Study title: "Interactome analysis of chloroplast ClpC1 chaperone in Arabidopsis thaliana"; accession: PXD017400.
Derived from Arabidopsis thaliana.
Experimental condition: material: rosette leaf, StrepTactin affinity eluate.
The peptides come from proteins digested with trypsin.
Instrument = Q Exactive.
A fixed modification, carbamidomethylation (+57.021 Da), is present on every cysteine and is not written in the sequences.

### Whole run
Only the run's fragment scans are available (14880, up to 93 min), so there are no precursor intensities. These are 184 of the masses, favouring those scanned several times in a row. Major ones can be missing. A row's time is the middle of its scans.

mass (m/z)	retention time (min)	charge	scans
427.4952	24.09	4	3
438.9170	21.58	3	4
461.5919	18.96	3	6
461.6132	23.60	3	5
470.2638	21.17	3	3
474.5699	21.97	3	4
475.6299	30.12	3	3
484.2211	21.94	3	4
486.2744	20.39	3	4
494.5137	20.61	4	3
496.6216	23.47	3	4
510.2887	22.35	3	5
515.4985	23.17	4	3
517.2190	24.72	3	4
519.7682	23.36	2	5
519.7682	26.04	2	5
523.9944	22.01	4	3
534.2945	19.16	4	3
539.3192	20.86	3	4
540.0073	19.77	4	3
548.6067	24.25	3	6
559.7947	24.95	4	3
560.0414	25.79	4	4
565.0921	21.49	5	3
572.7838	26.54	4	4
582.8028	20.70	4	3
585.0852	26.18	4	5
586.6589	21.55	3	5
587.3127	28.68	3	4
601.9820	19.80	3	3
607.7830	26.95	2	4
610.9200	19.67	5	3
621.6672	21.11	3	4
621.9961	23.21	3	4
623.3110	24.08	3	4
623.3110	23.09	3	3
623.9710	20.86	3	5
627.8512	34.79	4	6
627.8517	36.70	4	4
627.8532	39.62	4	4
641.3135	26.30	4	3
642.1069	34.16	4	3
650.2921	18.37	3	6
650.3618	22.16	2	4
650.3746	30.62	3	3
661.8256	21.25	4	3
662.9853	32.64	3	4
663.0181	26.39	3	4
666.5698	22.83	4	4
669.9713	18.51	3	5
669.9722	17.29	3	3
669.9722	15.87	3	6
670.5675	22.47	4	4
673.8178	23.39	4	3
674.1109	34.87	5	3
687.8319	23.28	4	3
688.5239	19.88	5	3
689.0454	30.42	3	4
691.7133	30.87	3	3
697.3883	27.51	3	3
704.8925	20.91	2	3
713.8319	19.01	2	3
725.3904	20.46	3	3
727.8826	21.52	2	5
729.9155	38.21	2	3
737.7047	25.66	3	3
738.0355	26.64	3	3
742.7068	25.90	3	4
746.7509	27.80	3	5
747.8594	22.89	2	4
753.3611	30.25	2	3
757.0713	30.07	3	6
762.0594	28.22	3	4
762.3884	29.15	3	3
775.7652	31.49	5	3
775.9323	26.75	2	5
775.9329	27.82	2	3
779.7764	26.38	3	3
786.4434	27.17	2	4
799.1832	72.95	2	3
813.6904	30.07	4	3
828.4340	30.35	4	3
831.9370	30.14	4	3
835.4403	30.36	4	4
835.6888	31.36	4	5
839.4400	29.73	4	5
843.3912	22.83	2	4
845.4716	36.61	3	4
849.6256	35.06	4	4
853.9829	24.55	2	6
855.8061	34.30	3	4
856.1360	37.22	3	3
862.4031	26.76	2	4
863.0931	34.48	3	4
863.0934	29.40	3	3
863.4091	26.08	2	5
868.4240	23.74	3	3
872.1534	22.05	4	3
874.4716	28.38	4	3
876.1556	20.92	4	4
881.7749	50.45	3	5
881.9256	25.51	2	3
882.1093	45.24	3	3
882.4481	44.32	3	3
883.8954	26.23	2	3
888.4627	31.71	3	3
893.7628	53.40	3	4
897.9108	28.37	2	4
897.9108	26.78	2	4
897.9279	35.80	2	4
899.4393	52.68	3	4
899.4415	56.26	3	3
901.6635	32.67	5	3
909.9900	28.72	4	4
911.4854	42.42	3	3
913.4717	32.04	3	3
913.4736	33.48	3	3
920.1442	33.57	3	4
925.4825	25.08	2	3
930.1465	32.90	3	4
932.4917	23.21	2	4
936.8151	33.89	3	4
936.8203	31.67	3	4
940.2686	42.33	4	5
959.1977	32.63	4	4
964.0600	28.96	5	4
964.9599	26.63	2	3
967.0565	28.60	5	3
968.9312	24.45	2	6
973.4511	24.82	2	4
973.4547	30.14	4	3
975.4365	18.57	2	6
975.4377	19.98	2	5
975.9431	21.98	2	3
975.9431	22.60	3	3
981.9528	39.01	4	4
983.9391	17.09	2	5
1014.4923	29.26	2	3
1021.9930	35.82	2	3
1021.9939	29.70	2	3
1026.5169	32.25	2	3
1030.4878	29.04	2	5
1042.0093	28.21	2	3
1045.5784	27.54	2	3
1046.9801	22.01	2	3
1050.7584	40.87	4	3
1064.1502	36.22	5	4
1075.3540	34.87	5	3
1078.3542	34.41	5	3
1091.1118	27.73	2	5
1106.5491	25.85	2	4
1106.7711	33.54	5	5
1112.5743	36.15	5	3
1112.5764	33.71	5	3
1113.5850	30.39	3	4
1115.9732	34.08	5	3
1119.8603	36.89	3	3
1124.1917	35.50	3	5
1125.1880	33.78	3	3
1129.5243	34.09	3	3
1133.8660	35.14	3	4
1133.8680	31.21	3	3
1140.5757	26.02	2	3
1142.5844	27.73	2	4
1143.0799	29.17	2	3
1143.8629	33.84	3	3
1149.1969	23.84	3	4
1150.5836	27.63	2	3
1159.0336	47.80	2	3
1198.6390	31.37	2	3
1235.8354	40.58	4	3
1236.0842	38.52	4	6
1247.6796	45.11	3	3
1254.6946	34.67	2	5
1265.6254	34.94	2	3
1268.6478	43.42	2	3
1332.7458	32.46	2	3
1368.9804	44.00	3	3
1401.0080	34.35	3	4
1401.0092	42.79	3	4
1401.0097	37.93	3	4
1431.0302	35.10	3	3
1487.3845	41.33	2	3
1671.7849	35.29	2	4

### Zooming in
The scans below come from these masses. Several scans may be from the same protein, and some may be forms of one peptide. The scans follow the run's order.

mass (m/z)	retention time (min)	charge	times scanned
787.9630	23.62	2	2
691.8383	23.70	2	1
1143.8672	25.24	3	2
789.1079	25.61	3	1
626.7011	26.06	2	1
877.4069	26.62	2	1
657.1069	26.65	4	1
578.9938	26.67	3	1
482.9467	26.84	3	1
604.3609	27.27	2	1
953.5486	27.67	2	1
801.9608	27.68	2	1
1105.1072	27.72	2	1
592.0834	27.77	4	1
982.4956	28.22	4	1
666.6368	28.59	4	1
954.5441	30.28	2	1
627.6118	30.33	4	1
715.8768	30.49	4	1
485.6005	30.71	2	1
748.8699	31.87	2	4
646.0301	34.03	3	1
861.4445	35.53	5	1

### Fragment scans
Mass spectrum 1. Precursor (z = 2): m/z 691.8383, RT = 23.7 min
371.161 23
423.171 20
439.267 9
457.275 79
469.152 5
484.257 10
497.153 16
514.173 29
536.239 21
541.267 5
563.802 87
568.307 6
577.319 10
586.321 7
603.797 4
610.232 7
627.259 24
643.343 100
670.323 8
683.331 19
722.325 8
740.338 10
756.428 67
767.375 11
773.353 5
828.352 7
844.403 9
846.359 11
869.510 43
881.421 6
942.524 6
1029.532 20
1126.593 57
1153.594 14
Leading candidate: [Formyl]-NNPCLIGEPGVGK - 0.80
Source protein: Chaperone protein ClpC1, chloroplastic (CLPC1, Q9FI56) (or a close relative), if the peptide is right
Matched peaks:
371.161 23 unassigned
423.171 20 unassigned
439.267 9 unassigned
457.275 79 y5+
469.152 5 unassigned
484.257 10 int PCLI
497.153 16 unassigned
514.173 29 b4+
536.239 21 unassigned
541.267 5 unassigned
563.802 87 y11++
568.307 6 y6-H2O+
577.319 10 unassigned
586.321 7 y6+
603.797 4 unassigned
610.232 7 b5-NH3+
627.259 24 b5+
643.343 100 y7+
670.323 8 int PCLIGE
683.331 19 p-NH3++
722.325 8 b6-H2O+
740.338 10 b6+
756.428 67 y8+
767.375 11 unassigned
773.353 5 unassigned
828.352 7 unassigned
844.403 9 unassigned
846.359 11 unassigned
869.510 43 y9+
881.421 6 unassigned
942.524 6 unassigned
1029.532 20 y10+
1126.593 57 y11+
1153.594 14 unassigned

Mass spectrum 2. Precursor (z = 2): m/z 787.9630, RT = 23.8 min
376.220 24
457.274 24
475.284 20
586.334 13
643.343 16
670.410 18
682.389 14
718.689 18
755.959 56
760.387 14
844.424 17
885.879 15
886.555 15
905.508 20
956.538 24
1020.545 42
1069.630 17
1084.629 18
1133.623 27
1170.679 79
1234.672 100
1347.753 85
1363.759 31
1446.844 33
Leading candidate: KVITLDM[Oxidation]GLLVAGTK - 0.99
Source protein: Chaperone protein ClpC1, chloroplastic (CLPC1, Q9FI56)
Matched peaks:
376.220 24 y4+
457.274 24 y5-H2O+
475.284 20 y5+
586.334 13 unassigned
643.343 16 unassigned
670.410 18 b6+
682.389 14 unassigned
718.689 18 unassigned
755.959 56 p-CH4SO++
760.387 14 unassigned
844.424 17 unassigned
885.879 15 unassigned
886.555 15 unassigned
905.508 20 y9+
956.538 24 y10-CH4SO+
1020.545 42 y10+
1069.630 17 y11-CH4SO+
1084.629 18 unassigned
1133.623 27 y11+
1170.679 79 y12-CH4SO+
1234.672 100 y12+
1347.753 85 y13+
1363.759 31 unassigned
1446.844 33 y14+

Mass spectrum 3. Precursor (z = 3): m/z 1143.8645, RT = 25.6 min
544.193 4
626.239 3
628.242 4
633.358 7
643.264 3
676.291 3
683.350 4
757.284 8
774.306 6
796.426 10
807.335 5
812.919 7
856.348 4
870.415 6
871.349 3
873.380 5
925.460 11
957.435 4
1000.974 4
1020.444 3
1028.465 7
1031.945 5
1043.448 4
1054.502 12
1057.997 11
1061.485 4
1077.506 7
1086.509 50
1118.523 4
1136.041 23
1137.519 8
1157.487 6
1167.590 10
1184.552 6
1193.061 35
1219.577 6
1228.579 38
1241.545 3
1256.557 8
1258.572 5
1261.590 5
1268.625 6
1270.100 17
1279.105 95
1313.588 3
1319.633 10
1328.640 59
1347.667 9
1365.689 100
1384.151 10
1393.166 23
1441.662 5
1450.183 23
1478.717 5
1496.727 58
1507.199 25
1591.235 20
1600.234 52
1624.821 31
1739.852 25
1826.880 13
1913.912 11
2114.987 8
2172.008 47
Leading candidate: MVGENNEVTANVGGGSSSN[Deamidated]KMPTLEEYGTNLTK - 0.99
Source protein: Chaperone protein ClpC1, chloroplastic (CLPC1, Q9FI56)
Matched peaks:
544.193 4 unassigned
626.239 3 unassigned
628.242 4 b6-NH3+
633.358 7 y6+
643.264 3 unassigned
676.291 3 unassigned
683.350 4 y12++
757.284 8 b7-NH3+
774.306 6 b7+
796.426 10 y7+
807.335 5 unassigned
812.919 7 y14++
856.348 4 b8-NH3+
870.415 6 unassigned
871.349 3 unassigned
873.380 5 b8+
925.460 11 y8+
957.435 4 unassigned
1000.974 4 y18++
1020.444 3 unassigned
1028.465 7 unassigned
1031.945 5 unassigned
1043.448 4 unassigned
1054.502 12 y9+
1057.997 11 y20++
1061.485 4 unassigned
1077.506 7 y21-H2O++
1086.509 50 y21++
1118.523 4 unassigned
1136.041 23 y22++
1137.519 8 unassigned
1157.487 6 unassigned
1167.590 10 y10+
1184.552 6 y23-NH3++
1193.061 35 y23++
1219.577 6 y24-H2O++
1228.579 38 y24++
1241.545 3 b12-NH3+
1256.557 8 unassigned
1258.572 5 b12+
1261.590 5 unassigned
1268.625 6 y11+
1270.100 17 y25-H2O++
1279.105 95 y25++
1313.588 3 unassigned
1319.633 10 y26-H2O++
1328.640 59 y26++
1347.667 9 y12-H2O+
1365.689 100 y12+
1384.151 10 y27-H2O++
1393.166 23 y27++
1441.662 5 y28-NH3++
1450.183 23 y28++
1478.717 5 y13-H2O+
1496.727 58 y13+
1507.199 25 y29++
1591.235 20 y31-H2O++
1600.234 52 y31++
1624.821 31 y14+
1739.852 25 y15+
1826.880 13 y16+
1913.912 11 y17+
2114.987 8 y20+
2172.008 47 y21+

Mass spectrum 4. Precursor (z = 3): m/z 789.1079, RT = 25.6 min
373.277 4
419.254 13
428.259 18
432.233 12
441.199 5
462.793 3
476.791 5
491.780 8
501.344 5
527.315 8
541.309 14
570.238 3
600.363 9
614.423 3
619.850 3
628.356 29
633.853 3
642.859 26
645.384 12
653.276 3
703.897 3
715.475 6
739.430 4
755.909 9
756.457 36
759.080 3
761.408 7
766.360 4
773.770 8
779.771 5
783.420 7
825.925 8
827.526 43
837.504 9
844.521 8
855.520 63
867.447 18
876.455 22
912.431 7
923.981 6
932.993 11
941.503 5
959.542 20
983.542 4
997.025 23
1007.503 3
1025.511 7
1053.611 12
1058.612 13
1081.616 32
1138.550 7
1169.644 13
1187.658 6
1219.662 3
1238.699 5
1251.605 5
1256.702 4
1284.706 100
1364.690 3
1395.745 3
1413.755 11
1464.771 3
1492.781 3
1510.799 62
Leading candidate: RFQPVKVPEPT[Formyl]VDETIQILK - 0.90
Source protein: Chaperone protein ClpC1, chloroplastic (CLPC1, Q9FI56)
Matched peaks:
373.277 4 y3+
419.254 13 b7-H2O++
428.259 18 b7++
432.233 12 b3+
441.199 5 int PT[Formyl]VD
462.793 3 unassigned
476.791 5 b8++
491.780 8 unassigned
501.344 5 y4+
527.315 8 unassigned
541.309 14 b9++
570.238 3 int PT[Formyl]VDE
600.363 9 a5+
614.423 3 y5+
619.850 3 unassigned
628.356 29 b5+
633.853 3 y11-H2O++
642.859 26 y11++
645.384 12 unassigned
653.276 3 unassigned
703.897 3 b12++
715.475 6 y6+
739.430 4 b6-NH3+
755.909 9 y13++
756.457 36 b6+
759.080 3 unassigned
761.408 7 b13++
766.360 4 unassigned
773.770 8 unassigned
779.771 5 unassigned
783.420 7 p-NH3+++
825.925 8 b14++
827.526 43 a7+
837.504 9 b7-H2O+
844.521 8 y7+
855.520 63 b7+
867.447 18 b15-H2O++
876.455 22 b15++
912.431 7 unassigned
923.981 6 b16-H2O++
932.993 11 b16++
941.503 5 unassigned
959.542 20 y8+
983.542 4 unassigned
997.025 23 b17++
1007.503 3 unassigned
1025.511 7 unassigned
1053.611 12 unassigned
1058.612 13 y9+
1081.616 32 b9+
1138.550 7 unassigned
1169.644 13 y10-H2O+
1187.658 6 y10+
1219.662 3 unassigned
1238.699 5 unassigned
1251.605 5 unassigned
1256.702 4 unassigned
1284.706 100 y11+
1364.690 3 unassigned
1395.745 3 y12-H2O+
1413.755 11 y12+
1464.771 3 unassigned
1492.781 3 y13-H2O+
1510.799 62 y13+

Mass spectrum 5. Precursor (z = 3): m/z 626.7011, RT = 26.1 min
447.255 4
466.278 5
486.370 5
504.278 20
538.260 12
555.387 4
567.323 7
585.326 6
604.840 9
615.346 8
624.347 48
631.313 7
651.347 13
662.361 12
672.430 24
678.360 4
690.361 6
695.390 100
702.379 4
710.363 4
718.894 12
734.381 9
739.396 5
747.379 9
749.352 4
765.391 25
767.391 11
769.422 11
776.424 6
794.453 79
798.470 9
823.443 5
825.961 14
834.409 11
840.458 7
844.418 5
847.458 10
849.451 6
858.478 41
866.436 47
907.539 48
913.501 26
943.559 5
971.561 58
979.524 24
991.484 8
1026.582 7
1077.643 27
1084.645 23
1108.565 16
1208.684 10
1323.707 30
Leading candidate: KVITLDMGLLVAGTKYR - 0.99
Source protein: Chaperone protein ClpC1, chloroplastic (CLPC1, Q9FI56)
Matched peaks:
447.255 4 unassigned
466.278 5 y3+
486.370 5 unassigned
504.278 20 unassigned
538.260 12 unassigned
555.387 4 b5+
567.323 7 y4+
585.326 6 unassigned
604.840 9 y11++
615.346 8 unassigned
624.347 48 y5+
631.313 7 unassigned
651.347 13 unassigned
662.361 12 y12++
672.430 24 unassigned
678.360 4 y6-NH3+
690.361 6 unassigned
695.390 100 y6+
702.379 4 unassigned
710.363 4 unassigned
718.894 12 y13++
734.381 9 unassigned
739.396 5 unassigned
747.379 9 unassigned
749.352 4 unassigned
765.391 25 unassigned
767.391 11 unassigned
769.422 11 y14++
776.424 6 unassigned
794.453 79 y7+
798.470 9 unassigned
823.443 5 unassigned
825.961 14 y15++
834.409 11 unassigned
840.458 7 b8-H2O+
844.418 5 unassigned
847.458 10 unassigned
849.451 6 unassigned
858.478 41 b8+
866.436 47 unassigned
907.539 48 y8+
913.501 26 unassigned
943.559 5 a9+
971.561 58 b9+
979.524 24 unassigned
991.484 8 unassigned
1026.582 7 unassigned
1077.643 27 y10+
1084.645 23 b10+
1108.565 16 unassigned
1208.684 10 y11+
1323.707 30 y12+

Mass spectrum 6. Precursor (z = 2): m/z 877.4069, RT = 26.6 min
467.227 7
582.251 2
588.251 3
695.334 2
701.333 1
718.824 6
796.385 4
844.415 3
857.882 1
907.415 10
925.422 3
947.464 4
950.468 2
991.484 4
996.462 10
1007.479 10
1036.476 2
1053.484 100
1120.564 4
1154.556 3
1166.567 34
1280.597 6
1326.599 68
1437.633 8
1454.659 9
Leading candidate: GELQCIGAT[Formyl]TLDEYR - 0.45; GELQCIGAT[Formyl]TIDEYR - 0.45
Source protein: Chaperone protein ClpC1, chloroplastic (CLPC1, Q9FI56) (or a close relative)
Matched peaks under the best match:
467.227 7 y3+
582.251 2 y4+
588.251 3 b5+
695.334 2 y5+
701.333 1 b6+
718.824 6 y12-H2O++
796.385 4 y6+
844.415 3 unassigned
857.882 1 unassigned
907.415 10 y7-H2O+
925.422 3 y7+
947.464 4 unassigned
950.468 2 unassigned
991.484 4 unassigned
996.462 10 y8+
1007.479 10 unassigned
1036.476 2 unassigned
1053.484 100 y9+
1120.564 4 unassigned
1154.556 3 b11-H2O+
1166.567 34 y10+
1280.597 6 unassigned
1326.599 68 y11+
1437.633 8 y12-NH3+
1454.659 9 y12+

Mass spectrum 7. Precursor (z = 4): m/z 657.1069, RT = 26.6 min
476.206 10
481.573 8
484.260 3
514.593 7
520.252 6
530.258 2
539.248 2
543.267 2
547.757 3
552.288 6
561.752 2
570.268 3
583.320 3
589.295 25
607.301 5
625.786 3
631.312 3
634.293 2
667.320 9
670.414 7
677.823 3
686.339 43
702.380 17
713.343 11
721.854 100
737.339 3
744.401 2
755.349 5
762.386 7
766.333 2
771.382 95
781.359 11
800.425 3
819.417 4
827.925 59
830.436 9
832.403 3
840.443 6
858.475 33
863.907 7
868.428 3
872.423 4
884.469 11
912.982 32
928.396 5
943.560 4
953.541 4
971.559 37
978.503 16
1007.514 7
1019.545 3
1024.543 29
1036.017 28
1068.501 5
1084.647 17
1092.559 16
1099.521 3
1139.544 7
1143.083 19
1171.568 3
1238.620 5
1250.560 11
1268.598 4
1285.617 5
Against scan 5, this peptide measures about 747.32 Da heavier. The peaks in common include scan 5's b8+, b9+ and b10+. Shifted by that mass, divided by the ion's charge: that scan's y11++ to 978.50 (y17++ here), y12++ to 1036.02 (y18++ here), y13++ to 1092.56 (y19++ here), y14++ to 1143.08 (y20++ here).
Leading candidate: KVITLDMGLLVAGTKYRGEFEER - 0.99
Source protein: Chaperone protein ClpC1, chloroplastic (CLPC1, Q9FI56)
Matched peaks:
476.206 10 unassigned
481.573 8 y12+++
484.260 3 unassigned
514.593 7 y13+++
520.252 6 unassigned
530.258 2 unassigned
539.248 2 unassigned
543.267 2 unassigned
547.757 3 unassigned
552.288 6 y14+++
561.752 2 unassigned
570.268 3 unassigned
583.320 3 unassigned
589.295 25 unassigned
607.301 5 y9++
625.786 3 unassigned
631.312 3 unassigned
634.293 2 unassigned
667.320 9 unassigned
670.414 7 b6+
677.823 3 y11-NH3++
686.339 43 y11++
702.380 17 unassigned
713.343 11 y12-NH3++
721.854 100 y12++
737.339 3 unassigned
744.401 2 unassigned
755.349 5 unassigned
762.386 7 y20+++
766.333 2 y6+
771.382 95 y13++
781.359 11 unassigned
800.425 3 unassigned
819.417 4 y14-NH3++
827.925 59 y14++
830.436 9 unassigned
832.403 3 unassigned
840.443 6 unassigned
858.475 33 b8+
863.907 7 unassigned
868.428 3 unassigned
872.423 4 unassigned
884.469 11 y15++
912.982 32 y16++
928.396 5 unassigned
943.560 4 a9+
953.541 4 b9-H2O+
971.559 37 b9+
978.503 16 y17++
1007.514 7 unassigned
1019.545 3 unassigned
1024.543 29 unassigned
1036.017 28 y18++
1068.501 5 unassigned
1084.647 17 b10+
1092.559 16 y19++
1099.521 3 unassigned
1139.544 7 unassigned
1143.083 19 y20++
1171.568 3 unassigned
1238.620 5 unassigned
1250.560 11 unassigned
1268.598 4 unassigned
1285.617 5 unassigned

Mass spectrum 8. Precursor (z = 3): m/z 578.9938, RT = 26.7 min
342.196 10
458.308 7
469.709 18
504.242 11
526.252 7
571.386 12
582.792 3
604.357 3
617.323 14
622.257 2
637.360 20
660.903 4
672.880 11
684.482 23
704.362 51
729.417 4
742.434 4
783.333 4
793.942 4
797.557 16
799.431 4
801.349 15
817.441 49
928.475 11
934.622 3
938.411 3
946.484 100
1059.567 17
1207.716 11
Leading candidate: HNYIGSEHLLLGLLR - 0.99
Source protein: Chaperone protein ClpC1, chloroplastic (CLPC1, Q9FI56) (or a close relative)
Matched peaks:
342.196 10 unassigned
458.308 7 y4+
469.709 18 b8++
504.242 11 unassigned
526.252 7 b9++
571.386 12 y5+
582.792 3 b10++
604.357 3 y11++
617.323 14 unassigned
622.257 2 unassigned
637.360 20 unassigned
660.903 4 y12++
672.880 11 unassigned
684.482 23 y6+
704.362 51 unassigned
729.417 4 unassigned
742.434 4 y13++
783.333 4 b7-H2O+
793.942 4 unassigned
797.557 16 y7+
799.431 4 unassigned
801.349 15 b7+
817.441 49 unassigned
928.475 11 unassigned
934.622 3 y8+
938.411 3 b8+
946.484 100 unassigned
1059.567 17 unassigned
1207.716 11 y11+

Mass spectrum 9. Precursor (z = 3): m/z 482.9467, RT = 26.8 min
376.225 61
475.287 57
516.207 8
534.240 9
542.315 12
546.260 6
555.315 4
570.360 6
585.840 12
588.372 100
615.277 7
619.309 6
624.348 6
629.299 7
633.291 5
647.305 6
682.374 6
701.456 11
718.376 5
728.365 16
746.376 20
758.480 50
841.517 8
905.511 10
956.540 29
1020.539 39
Relative to scan 2, this peptide measures about 128.09 Da lighter. Shared peaks include scan 2's y5+, y9+ and y10+. Shifted by that mass: that scan's b6+ to 542.32 (b5+ here).
Leading candidate: VITLDM[Oxidation]GLLVAGTK - 0.99
Source protein: Chaperone protein ClpC1, chloroplastic (CLPC1, Q9FI56) (or a close relative)
Matched peaks:
376.225 61 unassigned
475.287 57 y5+
516.207 8 unassigned
534.240 9 unassigned
542.315 12 b5+
546.260 6 unassigned
555.315 4 unassigned
570.360 6 y6-H2O+
585.840 12 unassigned
588.372 100 y6+
615.277 7 unassigned
619.309 6 unassigned
624.348 6 unassigned
629.299 7 unassigned
633.291 5 unassigned
647.305 6 unassigned
682.374 6 b7-CH4SO+
701.456 11 y7+
718.376 5 a7+
728.365 16 b7-H2O+
746.376 20 b7+
758.480 50 y8+
841.517 8 y9-CH4SO+
905.511 10 y9+
956.540 29 y10-CH4SO+
1020.539 39 y10+

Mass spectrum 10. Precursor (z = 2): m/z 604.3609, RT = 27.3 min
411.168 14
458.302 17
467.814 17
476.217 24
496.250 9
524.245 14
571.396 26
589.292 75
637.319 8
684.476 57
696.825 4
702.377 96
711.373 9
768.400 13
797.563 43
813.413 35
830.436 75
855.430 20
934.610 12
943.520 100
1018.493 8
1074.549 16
Compared with scan 8, the neutral mass is about 527.25 Da lighter. Shared peaks include scan 8's y4+, y5+, y6+, y7+ and y8+. Moved by the same mass: scan 8's b8+ to 411.17 (b4+ here).
Leading candidate: GSEHLLLGLLR - 0.99
Source protein: Chaperone protein ClpC1, chloroplastic (CLPC1, Q9FI56) (or a close relative)
Matched peaks:
411.168 14 b4+
458.302 17 y4+
467.814 17 y8++
476.217 24 unassigned
496.250 9 a5+
524.245 14 b5+
571.396 26 y5+
589.292 75 unassigned
637.319 8 b6+
684.476 57 y6+
696.825 4 unassigned
702.377 96 unassigned
711.373 9 unassigned
768.400 13 unassigned
797.563 43 y7+
813.413 35 unassigned
830.436 75 unassigned
855.430 20 unassigned
934.610 12 y8+
943.520 100 unassigned
1018.493 8 unassigned
1074.549 16 unassigned

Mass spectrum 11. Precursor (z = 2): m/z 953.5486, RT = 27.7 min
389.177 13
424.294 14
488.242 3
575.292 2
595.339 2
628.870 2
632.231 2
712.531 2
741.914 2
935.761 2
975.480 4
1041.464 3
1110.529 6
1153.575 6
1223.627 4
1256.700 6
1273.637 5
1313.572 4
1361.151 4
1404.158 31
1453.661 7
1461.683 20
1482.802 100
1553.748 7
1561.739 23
Leading candidate: PVKVPEPTVDETIQILK - 0.45
Source protein: Chaperone protein ClpC1, chloroplastic (CLPC1, Q9FI56), if the peptide is right
Matched peaks:
389.177 13 unassigned
424.294 14 b4+
488.242 3 unassigned
575.292 2 unassigned
595.339 2 unassigned
628.870 2 y11++
632.231 2 unassigned
712.531 2 unassigned
741.914 2 y13++
935.761 2 unassigned
975.480 4 unassigned
1041.464 3 unassigned
1110.529 6 unassigned
1153.575 6 unassigned
1223.627 4 unassigned
1256.700 6 y11+
1273.637 5 unassigned
1313.572 4 unassigned
1361.151 4 unassigned
1404.158 31 unassigned
1453.661 7 unassigned
1461.683 20 unassigned
1482.802 100 y13+
1553.748 7 unassigned
1561.739 23 unassigned

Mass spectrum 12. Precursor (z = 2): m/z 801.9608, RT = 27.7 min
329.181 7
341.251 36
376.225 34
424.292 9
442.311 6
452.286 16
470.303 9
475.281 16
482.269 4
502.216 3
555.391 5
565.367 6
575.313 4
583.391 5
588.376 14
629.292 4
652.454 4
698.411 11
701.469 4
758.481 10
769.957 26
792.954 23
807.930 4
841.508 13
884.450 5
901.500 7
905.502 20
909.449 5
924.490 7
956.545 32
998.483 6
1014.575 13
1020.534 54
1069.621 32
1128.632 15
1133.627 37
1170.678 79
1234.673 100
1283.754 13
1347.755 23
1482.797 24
Relative to scan 2, this peptide measures about 28.00 Da heavier. Recurring here: that scan's y4+, y5+, y9+, y10+, y11+, y12+ and y13+. Shifted by that mass: scan 2's b6+ to 698.41.
Leading candidate: K[Formyl]VITLDM[Oxidation]GLLVAGTK - 0.60; [Formyl]-KVITLDM[Oxidation]GLLVAGTK - 0.25
Source protein: Chaperone protein ClpC1, chloroplastic (CLPC1, Q9FI56)
Matched peaks under the best match:
329.181 7 int VAGT
341.251 36 a3+
376.225 34 y4+
424.292 9 unassigned
442.311 6 unassigned
452.286 16 b4-H2O+
470.303 9 b4+
475.281 16 y5+
482.269 4 unassigned
502.216 3 unassigned
555.391 5 a5+
565.367 6 b5-H2O+
575.313 4 unassigned
583.391 5 b5+
588.376 14 y6+
629.292 4 unassigned
652.454 4 unassigned
698.411 11 b6+
701.469 4 y7+
758.481 10 y8+
769.957 26 unassigned
792.954 23 p-H2O++
807.930 4 unassigned
841.508 13 unassigned
884.450 5 b8-H2O+
901.500 7 unassigned
905.502 20 y9+
909.449 5 unassigned
924.490 7 unassigned
956.545 32 y10-CH4SO+
998.483 6 unassigned
1014.575 13 unassigned
1020.534 54 y10+
1069.621 32 unassigned
1128.632 15 b10+
1133.627 37 y11+
1170.678 79 y12-CH4SO+
1234.673 100 y12+
1283.754 13 y13-CH4SO+
1347.755 23 y13+
1482.797 24 unassigned

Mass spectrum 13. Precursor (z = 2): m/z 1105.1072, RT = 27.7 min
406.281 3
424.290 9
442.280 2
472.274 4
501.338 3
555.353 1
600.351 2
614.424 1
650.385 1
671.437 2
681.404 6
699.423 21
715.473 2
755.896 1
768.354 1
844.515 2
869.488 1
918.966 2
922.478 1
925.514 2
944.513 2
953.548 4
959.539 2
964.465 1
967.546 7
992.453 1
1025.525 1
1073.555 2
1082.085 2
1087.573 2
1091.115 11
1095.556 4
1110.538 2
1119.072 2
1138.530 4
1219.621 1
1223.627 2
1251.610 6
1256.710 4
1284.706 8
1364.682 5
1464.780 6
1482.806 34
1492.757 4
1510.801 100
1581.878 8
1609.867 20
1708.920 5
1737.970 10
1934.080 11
Compared with scan 4, this peptide measures about 156.10 Da lighter. Shared peaks include scan 4's y4+, y5+, y6+, y7+, y8+, y11+, y13+ and y13++. Moved by the same mass, divided by the ion's charge: that scan's b6+ to 600.35 (b5+ here), b7+ to 699.42 (b6+ here), b9+ to 925.51 (b8+ here), b17++ to 918.97 (b16++ here).
Leading candidate: FQPVKVPEPT[Formyl]VDETIQILK - 0.85
Source protein: Chaperone protein ClpC1, chloroplastic (CLPC1, Q9FI56)
Matched peaks:
406.281 3 unassigned
424.290 9 int PVKV
442.280 2 unassigned
472.274 4 unassigned
501.338 3 y4+
555.353 1 unassigned
600.351 2 b5+
614.424 1 y5+
650.385 1 int PVKVPE
671.437 2 unassigned
681.404 6 b6-H2O+
699.423 21 b6+
715.473 2 y6+
755.896 1 y13++
768.354 1 unassigned
844.515 2 y7+
869.488 1 y15++
918.966 2 b16++
922.478 1 unassigned
925.514 2 b8+
944.513 2 unassigned
953.548 4 unassigned
959.539 2 y8+
964.465 1 unassigned
967.546 7 y17++
992.453 1 unassigned
1025.525 1 unassigned
1073.555 2 unassigned
1082.085 2 unassigned
1087.573 2 unassigned
1091.115 11 unassigned
1095.556 4 unassigned
1110.538 2 unassigned
1119.072 2 unassigned
1138.530 4 unassigned
1219.621 1 unassigned
1223.627 2 unassigned
1251.610 6 unassigned
1256.710 4 unassigned
1284.706 8 y11+
1364.682 5 unassigned
1464.780 6 unassigned
1482.806 34 unassigned
1492.757 4 unassigned
1510.801 100 y13+
1581.878 8 unassigned
1609.867 20 y14+
1708.920 5 unassigned
1737.970 10 y15+
1934.080 11 y17+

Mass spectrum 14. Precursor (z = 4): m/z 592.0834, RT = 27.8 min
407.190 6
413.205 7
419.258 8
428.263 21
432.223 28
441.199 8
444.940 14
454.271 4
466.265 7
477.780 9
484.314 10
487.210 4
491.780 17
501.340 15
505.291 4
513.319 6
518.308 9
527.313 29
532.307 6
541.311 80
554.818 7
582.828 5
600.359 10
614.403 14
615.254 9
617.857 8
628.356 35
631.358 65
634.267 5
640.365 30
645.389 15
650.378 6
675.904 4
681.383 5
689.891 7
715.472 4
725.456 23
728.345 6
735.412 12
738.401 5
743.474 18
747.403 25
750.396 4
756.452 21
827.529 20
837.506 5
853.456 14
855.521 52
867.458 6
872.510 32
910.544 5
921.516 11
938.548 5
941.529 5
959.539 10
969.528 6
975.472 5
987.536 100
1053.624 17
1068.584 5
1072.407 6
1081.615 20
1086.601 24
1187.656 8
The same neutral mass as scan 4, at another charge, but 2 min later. A modification may sit on another residue here, which would move the fragments between the two sites. Recurring here: scan 4's b5+, b6+, b7+, b7++, b9+, b9++, y4+ and y10+.
Leading candidate: RFQPVKVPEPTVDET[Formyl]IQILK - 0.85
Source protein: Chaperone protein ClpC1, chloroplastic (CLPC1, Q9FI56)
Matched peaks:
407.190 6 unassigned
413.205 7 int PTVD
419.258 8 b7-H2O++
428.263 21 b7++
432.223 28 unassigned
441.199 8 unassigned
444.940 14 unassigned
454.271 4 unassigned
466.265 7 unassigned
477.780 9 unassigned
484.314 10 y4-NH3+
487.210 4 unassigned
491.780 17 unassigned
501.340 15 y4+
505.291 4 unassigned
513.319 6 unassigned
518.308 9 unassigned
527.313 29 unassigned
532.307 6 b9-H2O++
541.311 80 b9++
554.818 7 unassigned
582.828 5 unassigned
600.359 10 a5+
614.403 14 unassigned
615.254 9 unassigned
617.857 8 unassigned
628.356 35 b5+
631.358 65 b11-H2O++
634.267 5 unassigned
640.365 30 b11++
645.389 15 unassigned
650.378 6 unassigned
675.904 4 unassigned
681.383 5 b12-NH3++
689.891 7 b12++
715.472 4 unassigned
725.456 23 y6-H2O+
728.345 6 unassigned
735.412 12 unassigned
738.401 5 b13-H2O++
743.474 18 y6+
747.403 25 b13++
750.396 4 unassigned
756.452 21 b6+
827.529 20 a7+
837.506 5 b7-H2O+
853.456 14 unassigned
855.521 52 b7+
867.458 6 unassigned
872.510 32 y7+
910.544 5 unassigned
921.516 11 unassigned
938.548 5 unassigned
941.529 5 unassigned
959.539 10 unassigned
969.528 6 y8-H2O+
975.472 5 unassigned
987.536 100 y8+
1053.624 17 a9+
1068.584 5 y9-H2O+
1072.407 6 unassigned
1081.615 20 b9+
1086.601 24 y9+
1187.656 8 y10+

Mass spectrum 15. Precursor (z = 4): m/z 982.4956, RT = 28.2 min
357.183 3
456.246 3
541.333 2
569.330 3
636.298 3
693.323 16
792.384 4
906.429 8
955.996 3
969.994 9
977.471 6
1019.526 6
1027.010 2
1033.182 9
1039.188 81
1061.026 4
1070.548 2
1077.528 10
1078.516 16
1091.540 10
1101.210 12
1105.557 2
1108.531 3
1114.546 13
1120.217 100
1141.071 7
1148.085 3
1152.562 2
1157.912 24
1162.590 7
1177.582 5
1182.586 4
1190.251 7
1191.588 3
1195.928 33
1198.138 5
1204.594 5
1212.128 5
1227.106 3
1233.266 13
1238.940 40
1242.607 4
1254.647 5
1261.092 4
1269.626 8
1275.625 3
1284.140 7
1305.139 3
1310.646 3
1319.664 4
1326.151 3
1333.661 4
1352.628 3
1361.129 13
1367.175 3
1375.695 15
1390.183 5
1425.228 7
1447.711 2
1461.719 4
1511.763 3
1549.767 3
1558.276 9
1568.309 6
Leading candidate: VLENLGADPSNIRTQVIRMVGENNEVTANVGGGSSSNK - 0.90
Source protein: Chaperone protein ClpC1, chloroplastic (CLPC1, Q9FI56)
Matched peaks:
357.183 3 unassigned
456.246 3 b4+
541.333 2 a5+
569.330 3 b5+
636.298 3 y7+
693.323 16 y8+
792.384 4 y9+
906.429 8 y10+
955.996 3 unassigned
969.994 9 unassigned
977.471 6 y11+
1019.526 6 unassigned
1027.010 2 unassigned
1033.182 9 unassigned
1039.188 81 y30+++
1061.026 4 unassigned
1070.548 2 unassigned
1077.528 10 y31+++
1078.516 16 y12+
1091.540 10 unassigned
1101.210 12 y32+++
1105.557 2 unassigned
1108.531 3 unassigned
1114.546 13 unassigned
1120.217 100 y33+++
1141.071 7 unassigned
1148.085 3 unassigned
1152.562 2 unassigned
1157.912 24 y34+++
1162.590 7 unassigned
1177.582 5 y13+
1182.586 4 unassigned
1190.251 7 unassigned
1191.588 3 unassigned
1195.928 33 y35+++
1198.138 5 unassigned
1204.594 5 unassigned
1212.128 5 unassigned
1227.106 3 unassigned
1233.266 13 unassigned
1238.940 40 y36+++
1242.607 4 unassigned
1254.647 5 unassigned
1261.092 4 unassigned
1269.626 8 unassigned
1275.625 3 unassigned
1284.140 7 unassigned
1305.139 3 unassigned
1310.646 3 unassigned
1319.664 4 unassigned
1326.151 3 unassigned
1333.661 4 unassigned
1352.628 3 unassigned
1361.129 13 unassigned
1367.175 3 b25-NH3++
1375.695 15 b25++
1390.183 5 unassigned
1425.228 7 b26++
1447.711 2 unassigned
1461.719 4 unassigned
1511.763 3 unassigned
1549.767 3 y30-NH3++
1558.276 9 y30++
1568.309 6 b29++

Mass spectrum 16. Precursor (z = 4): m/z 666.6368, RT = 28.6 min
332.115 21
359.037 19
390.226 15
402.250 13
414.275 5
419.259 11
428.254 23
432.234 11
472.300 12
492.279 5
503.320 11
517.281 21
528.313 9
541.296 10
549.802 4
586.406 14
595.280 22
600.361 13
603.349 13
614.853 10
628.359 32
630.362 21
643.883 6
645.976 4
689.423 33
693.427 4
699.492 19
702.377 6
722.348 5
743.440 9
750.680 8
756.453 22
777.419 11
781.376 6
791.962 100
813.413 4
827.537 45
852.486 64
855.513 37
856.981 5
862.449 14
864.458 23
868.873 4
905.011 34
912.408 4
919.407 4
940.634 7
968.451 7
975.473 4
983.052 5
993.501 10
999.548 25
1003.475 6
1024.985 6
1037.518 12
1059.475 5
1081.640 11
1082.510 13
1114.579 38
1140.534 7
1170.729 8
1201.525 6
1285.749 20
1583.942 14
Relative to scan 14, the neutral mass is about 298.21 Da heavier. The peaks in common include scan 14's b5+, b6+ and b7+. Shifted by that mass: scan 14's y7+ to 1170.73 (y10+ here), y8+ to 1285.75 (y11+ here).
Leading candidate: RFQPVKVPEPTVDETIQILKGLR - 0.99
Source protein: Chaperone protein ClpC1, chloroplastic (CLPC1, Q9FI56)
Matched peaks:
332.115 21 unassigned
359.037 19 unassigned
390.226 15 unassigned
402.250 13 unassigned
414.275 5 y7++
419.259 11 b7-H2O++
428.254 23 unassigned
432.234 11 b3+
472.300 12 unassigned
492.279 5 unassigned
503.320 11 unassigned
517.281 21 unassigned
528.313 9 y14+++
541.296 10 unassigned
549.802 4 unassigned
586.406 14 y5+
595.280 22 unassigned
600.361 13 a5+
603.349 13 unassigned
614.853 10 unassigned
628.359 32 b5+
630.362 21 unassigned
643.883 6 unassigned
645.976 4 unassigned
689.423 33 unassigned
693.427 4 unassigned
699.492 19 y6+
702.377 6 unassigned
722.348 5 unassigned
743.440 9 y13++
750.680 8 unassigned
756.453 22 b6+
777.419 11 unassigned
781.376 6 unassigned
791.962 100 y14++
813.413 4 unassigned
827.537 45 y7+
852.486 64 unassigned
855.513 37 b7+
856.981 5 unassigned
862.449 14 b15++
864.458 23 unassigned
868.873 4 unassigned
905.011 34 y16++
912.408 4 unassigned
919.407 4 unassigned
940.634 7 y8+
968.451 7 unassigned
975.473 4 unassigned
983.052 5 unassigned
993.501 10 unassigned
999.548 25 unassigned
1003.475 6 unassigned
1024.985 6 unassigned
1037.518 12 unassigned
1059.475 5 unassigned
1081.640 11 unassigned
1082.510 13 unassigned
1114.579 38 unassigned
1140.534 7 unassigned
1170.729 8 y10+
1201.525 6 unassigned
1285.749 20 y11+
1583.942 14 unassigned

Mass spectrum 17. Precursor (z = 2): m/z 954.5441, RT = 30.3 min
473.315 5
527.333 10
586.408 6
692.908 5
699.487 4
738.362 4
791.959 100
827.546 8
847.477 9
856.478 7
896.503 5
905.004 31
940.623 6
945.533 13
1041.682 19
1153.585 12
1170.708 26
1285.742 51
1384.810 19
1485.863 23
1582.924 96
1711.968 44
Relative to scan 16, the neutral mass is about 755.44 Da lighter. Shared peaks include that scan's y5+, y6+, y7+, y8+, y10+, y11+, y14++ and y16++.
Leading candidate: VPEPTVDETIQILKGLR - 0.99
Source protein: Chaperone protein ClpC1, chloroplastic (CLPC1, Q9FI56)
Matched peaks:
473.315 5 y4+
527.333 10 unassigned
586.408 6 y5+
692.908 5 y12++
699.487 4 y6+
738.362 4 b7+
791.959 100 y14++
827.546 8 y7+
847.477 9 y15-H2O++
856.478 7 y15++
896.503 5 y16-NH3++
905.004 31 y16++
940.623 6 y8+
945.533 13 p-H2O++
1041.682 19 y9+
1153.585 12 unassigned
1170.708 26 y10+
1285.742 51 y11+
1384.810 19 y12+
1485.863 23 y13+
1582.924 96 y14+
1711.968 44 y15+

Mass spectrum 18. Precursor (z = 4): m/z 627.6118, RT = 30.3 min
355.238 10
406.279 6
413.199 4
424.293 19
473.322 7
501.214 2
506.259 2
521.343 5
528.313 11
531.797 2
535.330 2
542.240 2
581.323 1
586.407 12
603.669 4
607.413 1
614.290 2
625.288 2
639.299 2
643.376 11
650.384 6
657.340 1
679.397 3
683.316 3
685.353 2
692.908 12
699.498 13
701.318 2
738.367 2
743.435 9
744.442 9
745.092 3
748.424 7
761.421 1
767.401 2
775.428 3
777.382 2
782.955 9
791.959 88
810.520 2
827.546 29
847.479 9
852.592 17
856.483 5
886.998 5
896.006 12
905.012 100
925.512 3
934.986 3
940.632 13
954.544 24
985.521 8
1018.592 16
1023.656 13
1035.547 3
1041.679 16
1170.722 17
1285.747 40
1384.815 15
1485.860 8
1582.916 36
Compared with scan 16, this peptide measures about 156.10 Da lighter. Shared peaks include that scan's y7+, y8+, y10+, y11+, y13++, y14++, y14+++ and y16++.
Leading candidate: FQPVKVPEPTVDETIQILKGLR - 0.99
Source protein: Chaperone protein ClpC1, chloroplastic (CLPC1, Q9FI56)
Matched peaks:
355.238 10 unassigned
406.279 6 unassigned
413.199 4 unassigned
424.293 19 int PVKV
473.322 7 y4+
501.214 2 unassigned
506.259 2 unassigned
521.343 5 y9++
528.313 11 y14+++
531.797 2 unassigned
535.330 2 unassigned
542.240 2 unassigned
581.323 1 unassigned
586.407 12 y5+
603.669 4 y16+++
607.413 1 unassigned
614.290 2 unassigned
625.288 2 unassigned
639.299 2 int PEPTVD
643.376 11 y11++
650.384 6 int PVKVPE
657.340 1 unassigned
679.397 3 y18+++
683.316 3 unassigned
685.353 2 unassigned
692.908 12 y12++
699.498 13 unassigned
701.318 2 unassigned
738.367 2 unassigned
743.435 9 y13++
744.442 9 unassigned
745.092 3 unassigned
748.424 7 unassigned
761.421 1 unassigned
767.401 2 unassigned
775.428 3 unassigned
777.382 2 unassigned
782.955 9 y14-H2O++
791.959 88 y14++
810.520 2 y7-NH3+
827.546 29 y7+
847.479 9 y15-H2O++
852.592 17 unassigned
856.483 5 y15++
886.998 5 unassigned
896.006 12 y16-H2O++
905.012 100 y16++
925.512 3 b8+
934.986 3 unassigned
940.632 13 y8+
954.544 24 y17++
985.521 8 unassigned
1018.592 16 y18++
1023.656 13 unassigned
1035.547 3 unassigned
1041.679 16 y9+
1170.722 17 y10+
1285.747 40 y11+
1384.815 15 y12+
1485.860 8 y13+
1582.916 36 y14+

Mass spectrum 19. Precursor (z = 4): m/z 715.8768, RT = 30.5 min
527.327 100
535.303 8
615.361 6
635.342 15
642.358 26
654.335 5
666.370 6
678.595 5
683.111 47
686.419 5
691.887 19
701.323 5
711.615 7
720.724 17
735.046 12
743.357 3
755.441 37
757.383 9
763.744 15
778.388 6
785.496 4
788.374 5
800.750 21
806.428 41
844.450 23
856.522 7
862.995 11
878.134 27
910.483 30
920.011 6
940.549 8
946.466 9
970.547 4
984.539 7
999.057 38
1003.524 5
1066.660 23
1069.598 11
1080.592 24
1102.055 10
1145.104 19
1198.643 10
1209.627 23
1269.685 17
Leading candidate: MPTLEEYGTNLTKLAEEGKLDPVVGR - 0.99
Source protein: Chaperone protein ClpC1, chloroplastic (CLPC1, Q9FI56) (or a close relative)
Matched peaks:
527.327 100 y5+
535.303 8 y10++
615.361 6 unassigned
635.342 15 y12++
642.358 26 y6+
654.335 5 unassigned
666.370 6 y19+++
678.595 5 unassigned
683.111 47 y25++++
686.419 5 unassigned
691.887 19 y13++
701.323 5 b6+
711.615 7 p-NH3++++
720.724 17 y20+++
735.046 12 unassigned
743.357 3 unassigned
755.441 37 y7+
757.383 9 unassigned
763.744 15 y21+++
778.388 6 unassigned
785.496 4 unassigned
788.374 5 unassigned
800.750 21 unassigned
806.428 41 unassigned
844.450 23 y23+++
856.522 7 unassigned
862.995 11 y16++
878.134 27 y24+++
910.483 30 y25+++
920.011 6 y17++
940.549 8 y9+
946.466 9 unassigned
970.547 4 y18++
984.539 7 unassigned
999.057 38 y19++
1003.524 5 unassigned
1066.660 23 unassigned
1069.598 11 y10+
1080.592 24 y20++
1102.055 10 unassigned
1145.104 19 y21++
1198.643 10 y11+
1209.627 23 y22++
1269.685 17 y12+

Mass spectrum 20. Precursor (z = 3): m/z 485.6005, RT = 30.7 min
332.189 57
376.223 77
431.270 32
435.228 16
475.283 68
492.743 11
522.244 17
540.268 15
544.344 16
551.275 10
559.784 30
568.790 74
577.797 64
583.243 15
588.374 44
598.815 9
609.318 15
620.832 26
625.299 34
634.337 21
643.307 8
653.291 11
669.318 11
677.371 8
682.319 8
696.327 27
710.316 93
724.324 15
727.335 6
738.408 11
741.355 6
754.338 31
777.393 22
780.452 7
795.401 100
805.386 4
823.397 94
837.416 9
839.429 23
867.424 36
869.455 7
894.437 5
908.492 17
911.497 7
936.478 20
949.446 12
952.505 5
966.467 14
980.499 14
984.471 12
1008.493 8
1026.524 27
Leading candidate: VITLDMGLLVAGTK with an aluminium ion in place of three protons (+23.958 Da) (unlocalised) - 0.40
Source protein: Chaperone protein ClpC1, chloroplastic (CLPC1, Q9FI56) (or a close relative), if the peptide is right
Matched peaks:
332.189 57 unassigned
376.223 77 y4+
431.270 32 unassigned
435.228 16 unassigned
475.283 68 y5+
492.743 11 unassigned
522.244 17 unassigned
540.268 15 unassigned
544.344 16 unassigned
551.275 10 unassigned
559.784 30 unassigned
568.790 74 unassigned
577.797 64 unassigned
583.243 15 unassigned
588.374 44 y6+
598.815 9 unassigned
609.318 15 unassigned
620.832 26 unassigned
625.299 34 unassigned
634.337 21 unassigned
643.307 8 unassigned
653.291 11 unassigned
669.318 11 unassigned
677.371 8 unassigned
682.319 8 unassigned
696.327 27 unassigned
710.316 93 unassigned
724.324 15 unassigned
727.335 6 unassigned
738.408 11 unassigned
741.355 6 unassigned
754.338 31 b7+
777.393 22 unassigned
780.452 7 unassigned
795.401 100 unassigned
805.386 4 unassigned
823.397 94 unassigned
837.416 9 unassigned
839.429 23 a8+
867.424 36 b8+
869.455 7 unassigned
894.437 5 unassigned
908.492 17 unassigned
911.497 7 unassigned
936.478 20 unassigned
949.446 12 unassigned
952.505 5 a9+
966.467 14 unassigned
980.499 14 b9+
984.471 12 unassigned
1008.493 8 unassigned
1026.524 27 unassigned

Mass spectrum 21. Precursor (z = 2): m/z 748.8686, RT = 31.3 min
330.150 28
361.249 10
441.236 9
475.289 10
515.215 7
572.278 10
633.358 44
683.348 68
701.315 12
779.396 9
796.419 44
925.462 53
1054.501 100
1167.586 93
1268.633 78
Relative to scan 3, this peptide measures about 1932.85 Da lighter. Shared peaks include that scan's y6+, y7+, y8+, y9+, y10+, y11+ and y12++.
Leading candidate: MPTLEEYGTNLTK - 0.99
Source protein: Chaperone protein ClpC1, chloroplastic (CLPC1, Q9FI56) (or a close relative)
Matched peaks:
330.150 28 b3+
361.249 10 y3+
441.236 9 int PTLE
475.289 10 y4+
515.215 7 unassigned
572.278 10 b5+
633.358 44 y6+
683.348 68 y12++
701.315 12 b6+
779.396 9 y7-NH3+
796.419 44 y7+
925.462 53 y8+
1054.501 100 y9+
1167.586 93 y10+
1268.633 78 y11+

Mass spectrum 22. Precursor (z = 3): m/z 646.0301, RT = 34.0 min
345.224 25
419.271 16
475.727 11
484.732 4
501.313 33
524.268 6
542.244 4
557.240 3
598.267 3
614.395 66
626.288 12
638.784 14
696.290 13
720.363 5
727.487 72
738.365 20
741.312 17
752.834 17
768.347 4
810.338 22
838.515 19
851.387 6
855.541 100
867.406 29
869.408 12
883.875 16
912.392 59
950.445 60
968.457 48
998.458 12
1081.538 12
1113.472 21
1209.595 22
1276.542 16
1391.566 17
Relative to scan 17, the neutral mass is about 27.99 Da heavier. Recurring here: that scan's b7+. Moved by the same mass: that scan's y4+ to 501.31, y5+ to 614.40, y6+ to 727.49, y7+ to 855.54.
Leading candidate: VPEPTVDETIQILK[Formyl]GLR - 0.85
Source protein: Chaperone protein ClpC1, chloroplastic (CLPC1, Q9FI56)
Matched peaks:
345.224 25 y3+
419.271 16 unassigned
475.727 11 unassigned
484.732 4 unassigned
501.313 33 y4+
524.268 6 b5+
542.244 4 int PTVDE
557.240 3 unassigned
598.267 3 unassigned
614.395 66 y5+
626.288 12 unassigned
638.784 14 unassigned
696.290 13 unassigned
720.363 5 unassigned
727.487 72 y6+
738.365 20 b7+
741.312 17 unassigned
752.834 17 unassigned
768.347 4 unassigned
810.338 22 unassigned
838.515 19 y7-NH3+
851.387 6 unassigned
855.541 100 y7+
867.406 29 b8+
869.408 12 unassigned
883.875 16 unassigned
912.392 59 unassigned
950.445 60 b9-H2O+
968.457 48 b9+
998.458 12 unassigned
1081.538 12 b10+
1113.472 21 unassigned
1209.595 22 b11+
1276.542 16 unassigned
1391.566 17 unassigned

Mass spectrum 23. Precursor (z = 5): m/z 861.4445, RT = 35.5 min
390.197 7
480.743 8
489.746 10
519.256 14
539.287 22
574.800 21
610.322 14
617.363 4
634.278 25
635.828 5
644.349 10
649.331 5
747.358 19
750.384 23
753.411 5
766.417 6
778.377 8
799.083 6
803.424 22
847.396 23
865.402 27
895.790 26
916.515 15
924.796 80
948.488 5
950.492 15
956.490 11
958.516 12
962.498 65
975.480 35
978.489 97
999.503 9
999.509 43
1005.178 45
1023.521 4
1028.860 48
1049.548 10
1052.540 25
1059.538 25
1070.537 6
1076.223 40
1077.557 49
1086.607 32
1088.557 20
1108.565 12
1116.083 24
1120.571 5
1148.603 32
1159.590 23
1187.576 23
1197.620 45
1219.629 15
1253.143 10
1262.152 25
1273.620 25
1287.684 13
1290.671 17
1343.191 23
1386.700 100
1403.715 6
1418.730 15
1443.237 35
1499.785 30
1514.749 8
Leading candidate: LRYTDESLVAAAQLSYQYISDRFLPDKAIDLIDEAGSR - 0.99
Source protein: Chaperone protein ClpC1, chloroplastic (CLPC1, Q9FI56)
Matched peaks:
390.197 7 unassigned
480.743 8 b8-H2O++
489.746 10 b8++
519.256 14 y5+
539.287 22 b9++
574.800 21 b10++
610.322 14 b11++
617.363 4 unassigned
634.278 25 y6+
635.828 5 y12-NH3++
644.349 10 y12++
649.331 5 b5+
747.358 19 y7+
750.384 23 y14++
753.411 5 unassigned
766.417 6 b14++
778.377 8 b6+
799.083 6 unassigned
803.424 22 unassigned
847.396 23 b7-H2O+
865.402 27 b7+
895.790 26 y23+++
916.515 15 unassigned
924.796 80 y24+++
948.488 5 unassigned
950.492 15 a8+
956.490 11 unassigned
958.516 12 y17++
962.498 65 y25+++
975.480 35 y9+
978.489 97 b8+
999.503 9 unassigned
999.509 43 unassigned
1005.178 45 y26+++
1023.521 4 unassigned
1028.860 48 y27+++
1049.548 10 unassigned
1052.540 25 y28+++
1059.538 25 y19++
1070.537 6 y10-H2O+
1076.223 40 y29+++
1077.557 49 b9+
1086.607 32 unassigned
1088.557 20 y10+
1108.565 12 unassigned
1116.083 24 y20++
1120.571 5 unassigned
1148.603 32 b10+
1159.590 23 y11+
1187.576 23 unassigned
1197.620 45 y21++
1219.629 15 b11+
1253.143 10 y22-NH3++
1262.152 25 unassigned
1273.620 25 b12-NH3+
1287.684 13 y12+
1290.671 17 b12+
1343.191 23 y23++
1386.700 100 y24++
1403.715 6 unassigned
1418.730 15 b13+
1443.237 35 y25++
1499.785 30 y14+
1514.749 8 unassigned

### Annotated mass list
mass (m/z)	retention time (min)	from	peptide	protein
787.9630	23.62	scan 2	KVITLDM[Oxidation]GLLVAGTK	CLPC1
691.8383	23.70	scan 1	[Formyl]-NNPCLIGEPGVGK (uncertain)	CLPC1 (or a close relative), if the peptide is right
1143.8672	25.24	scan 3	MVGENNEVTANVGGGSSSN[Deamidated]KMPTLEEYGTNLTK	CLPC1
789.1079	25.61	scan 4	RFQPVKVPEPT[Formyl]VDETIQILK	CLPC1
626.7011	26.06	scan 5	KVITLDMGLLVAGTKYR	CLPC1
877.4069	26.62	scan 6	GELQCIGAT[Formyl]TLDEYR (I or L uncertain)	CLPC1 (or a close relative)
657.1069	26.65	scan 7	KVITLDMGLLVAGTKYRGEFEER	CLPC1
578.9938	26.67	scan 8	HNYIGSEHLLLGLLR	CLPC1 (or a close relative)
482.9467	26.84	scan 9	VITLDM[Oxidation]GLLVAGTK	CLPC1 (or a close relative)
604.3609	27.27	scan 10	GSEHLLLGLLR	CLPC1 (or a close relative)
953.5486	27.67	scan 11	PVKVPEPTVDETIQILK (only a guess)	CLPC1, if the peptide is right
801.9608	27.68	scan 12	K[Formyl]VITLDM[Oxidation]GLLVAGTK (site uncertain)	CLPC1
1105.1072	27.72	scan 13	FQPVKVPEPT[Formyl]VDETIQILK	CLPC1
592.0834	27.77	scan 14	RFQPVKVPEPTVDET[Formyl]IQILK	CLPC1
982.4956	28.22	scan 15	VLENLGADPSNIRTQVIRMVGENNEVTANVGGGSSSNK	CLPC1
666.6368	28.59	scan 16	RFQPVKVPEPTVDETIQILKGLR	CLPC1
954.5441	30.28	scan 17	VPEPTVDETIQILKGLR	CLPC1
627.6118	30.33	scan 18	FQPVKVPEPTVDETIQILKGLR	CLPC1
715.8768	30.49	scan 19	MPTLEEYGTNLTKLAEEGKLDPVVGR	CLPC1 (or a close relative)
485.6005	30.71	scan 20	VITLDMGLLVAGTK with an aluminium ion in place of three protons (+23.958 Da); the site is not settled (only a guess)	CLPC1 (or a close relative), if the peptide is right
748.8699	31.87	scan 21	MPTLEEYGTNLTK	CLPC1 (or a close relative)
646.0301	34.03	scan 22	VPEPTVDETIQILK[Formyl]GLR	CLPC1
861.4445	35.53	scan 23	LRYTDESLVAAAQLSYQYISDRFLPDKAIDLIDEAGSR	CLPC1

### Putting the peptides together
- Scans 2, 3, 4, 5, 6, 7, 8, 9, 10, 12, 13, 14, 15, 16, 17, 18, 19, 21, 22 and 23: 17 peptides of Chaperone protein ClpC1, chloroplastic (CLPC1, Q9FI56). These scans cover residues 193-207, 216-279, 332-354, 401-415, 427-449 and 458-495 of its 929 residues. 6 of the peptides could also come from a close relative. Scans 1, 11 and 20 may belong here too.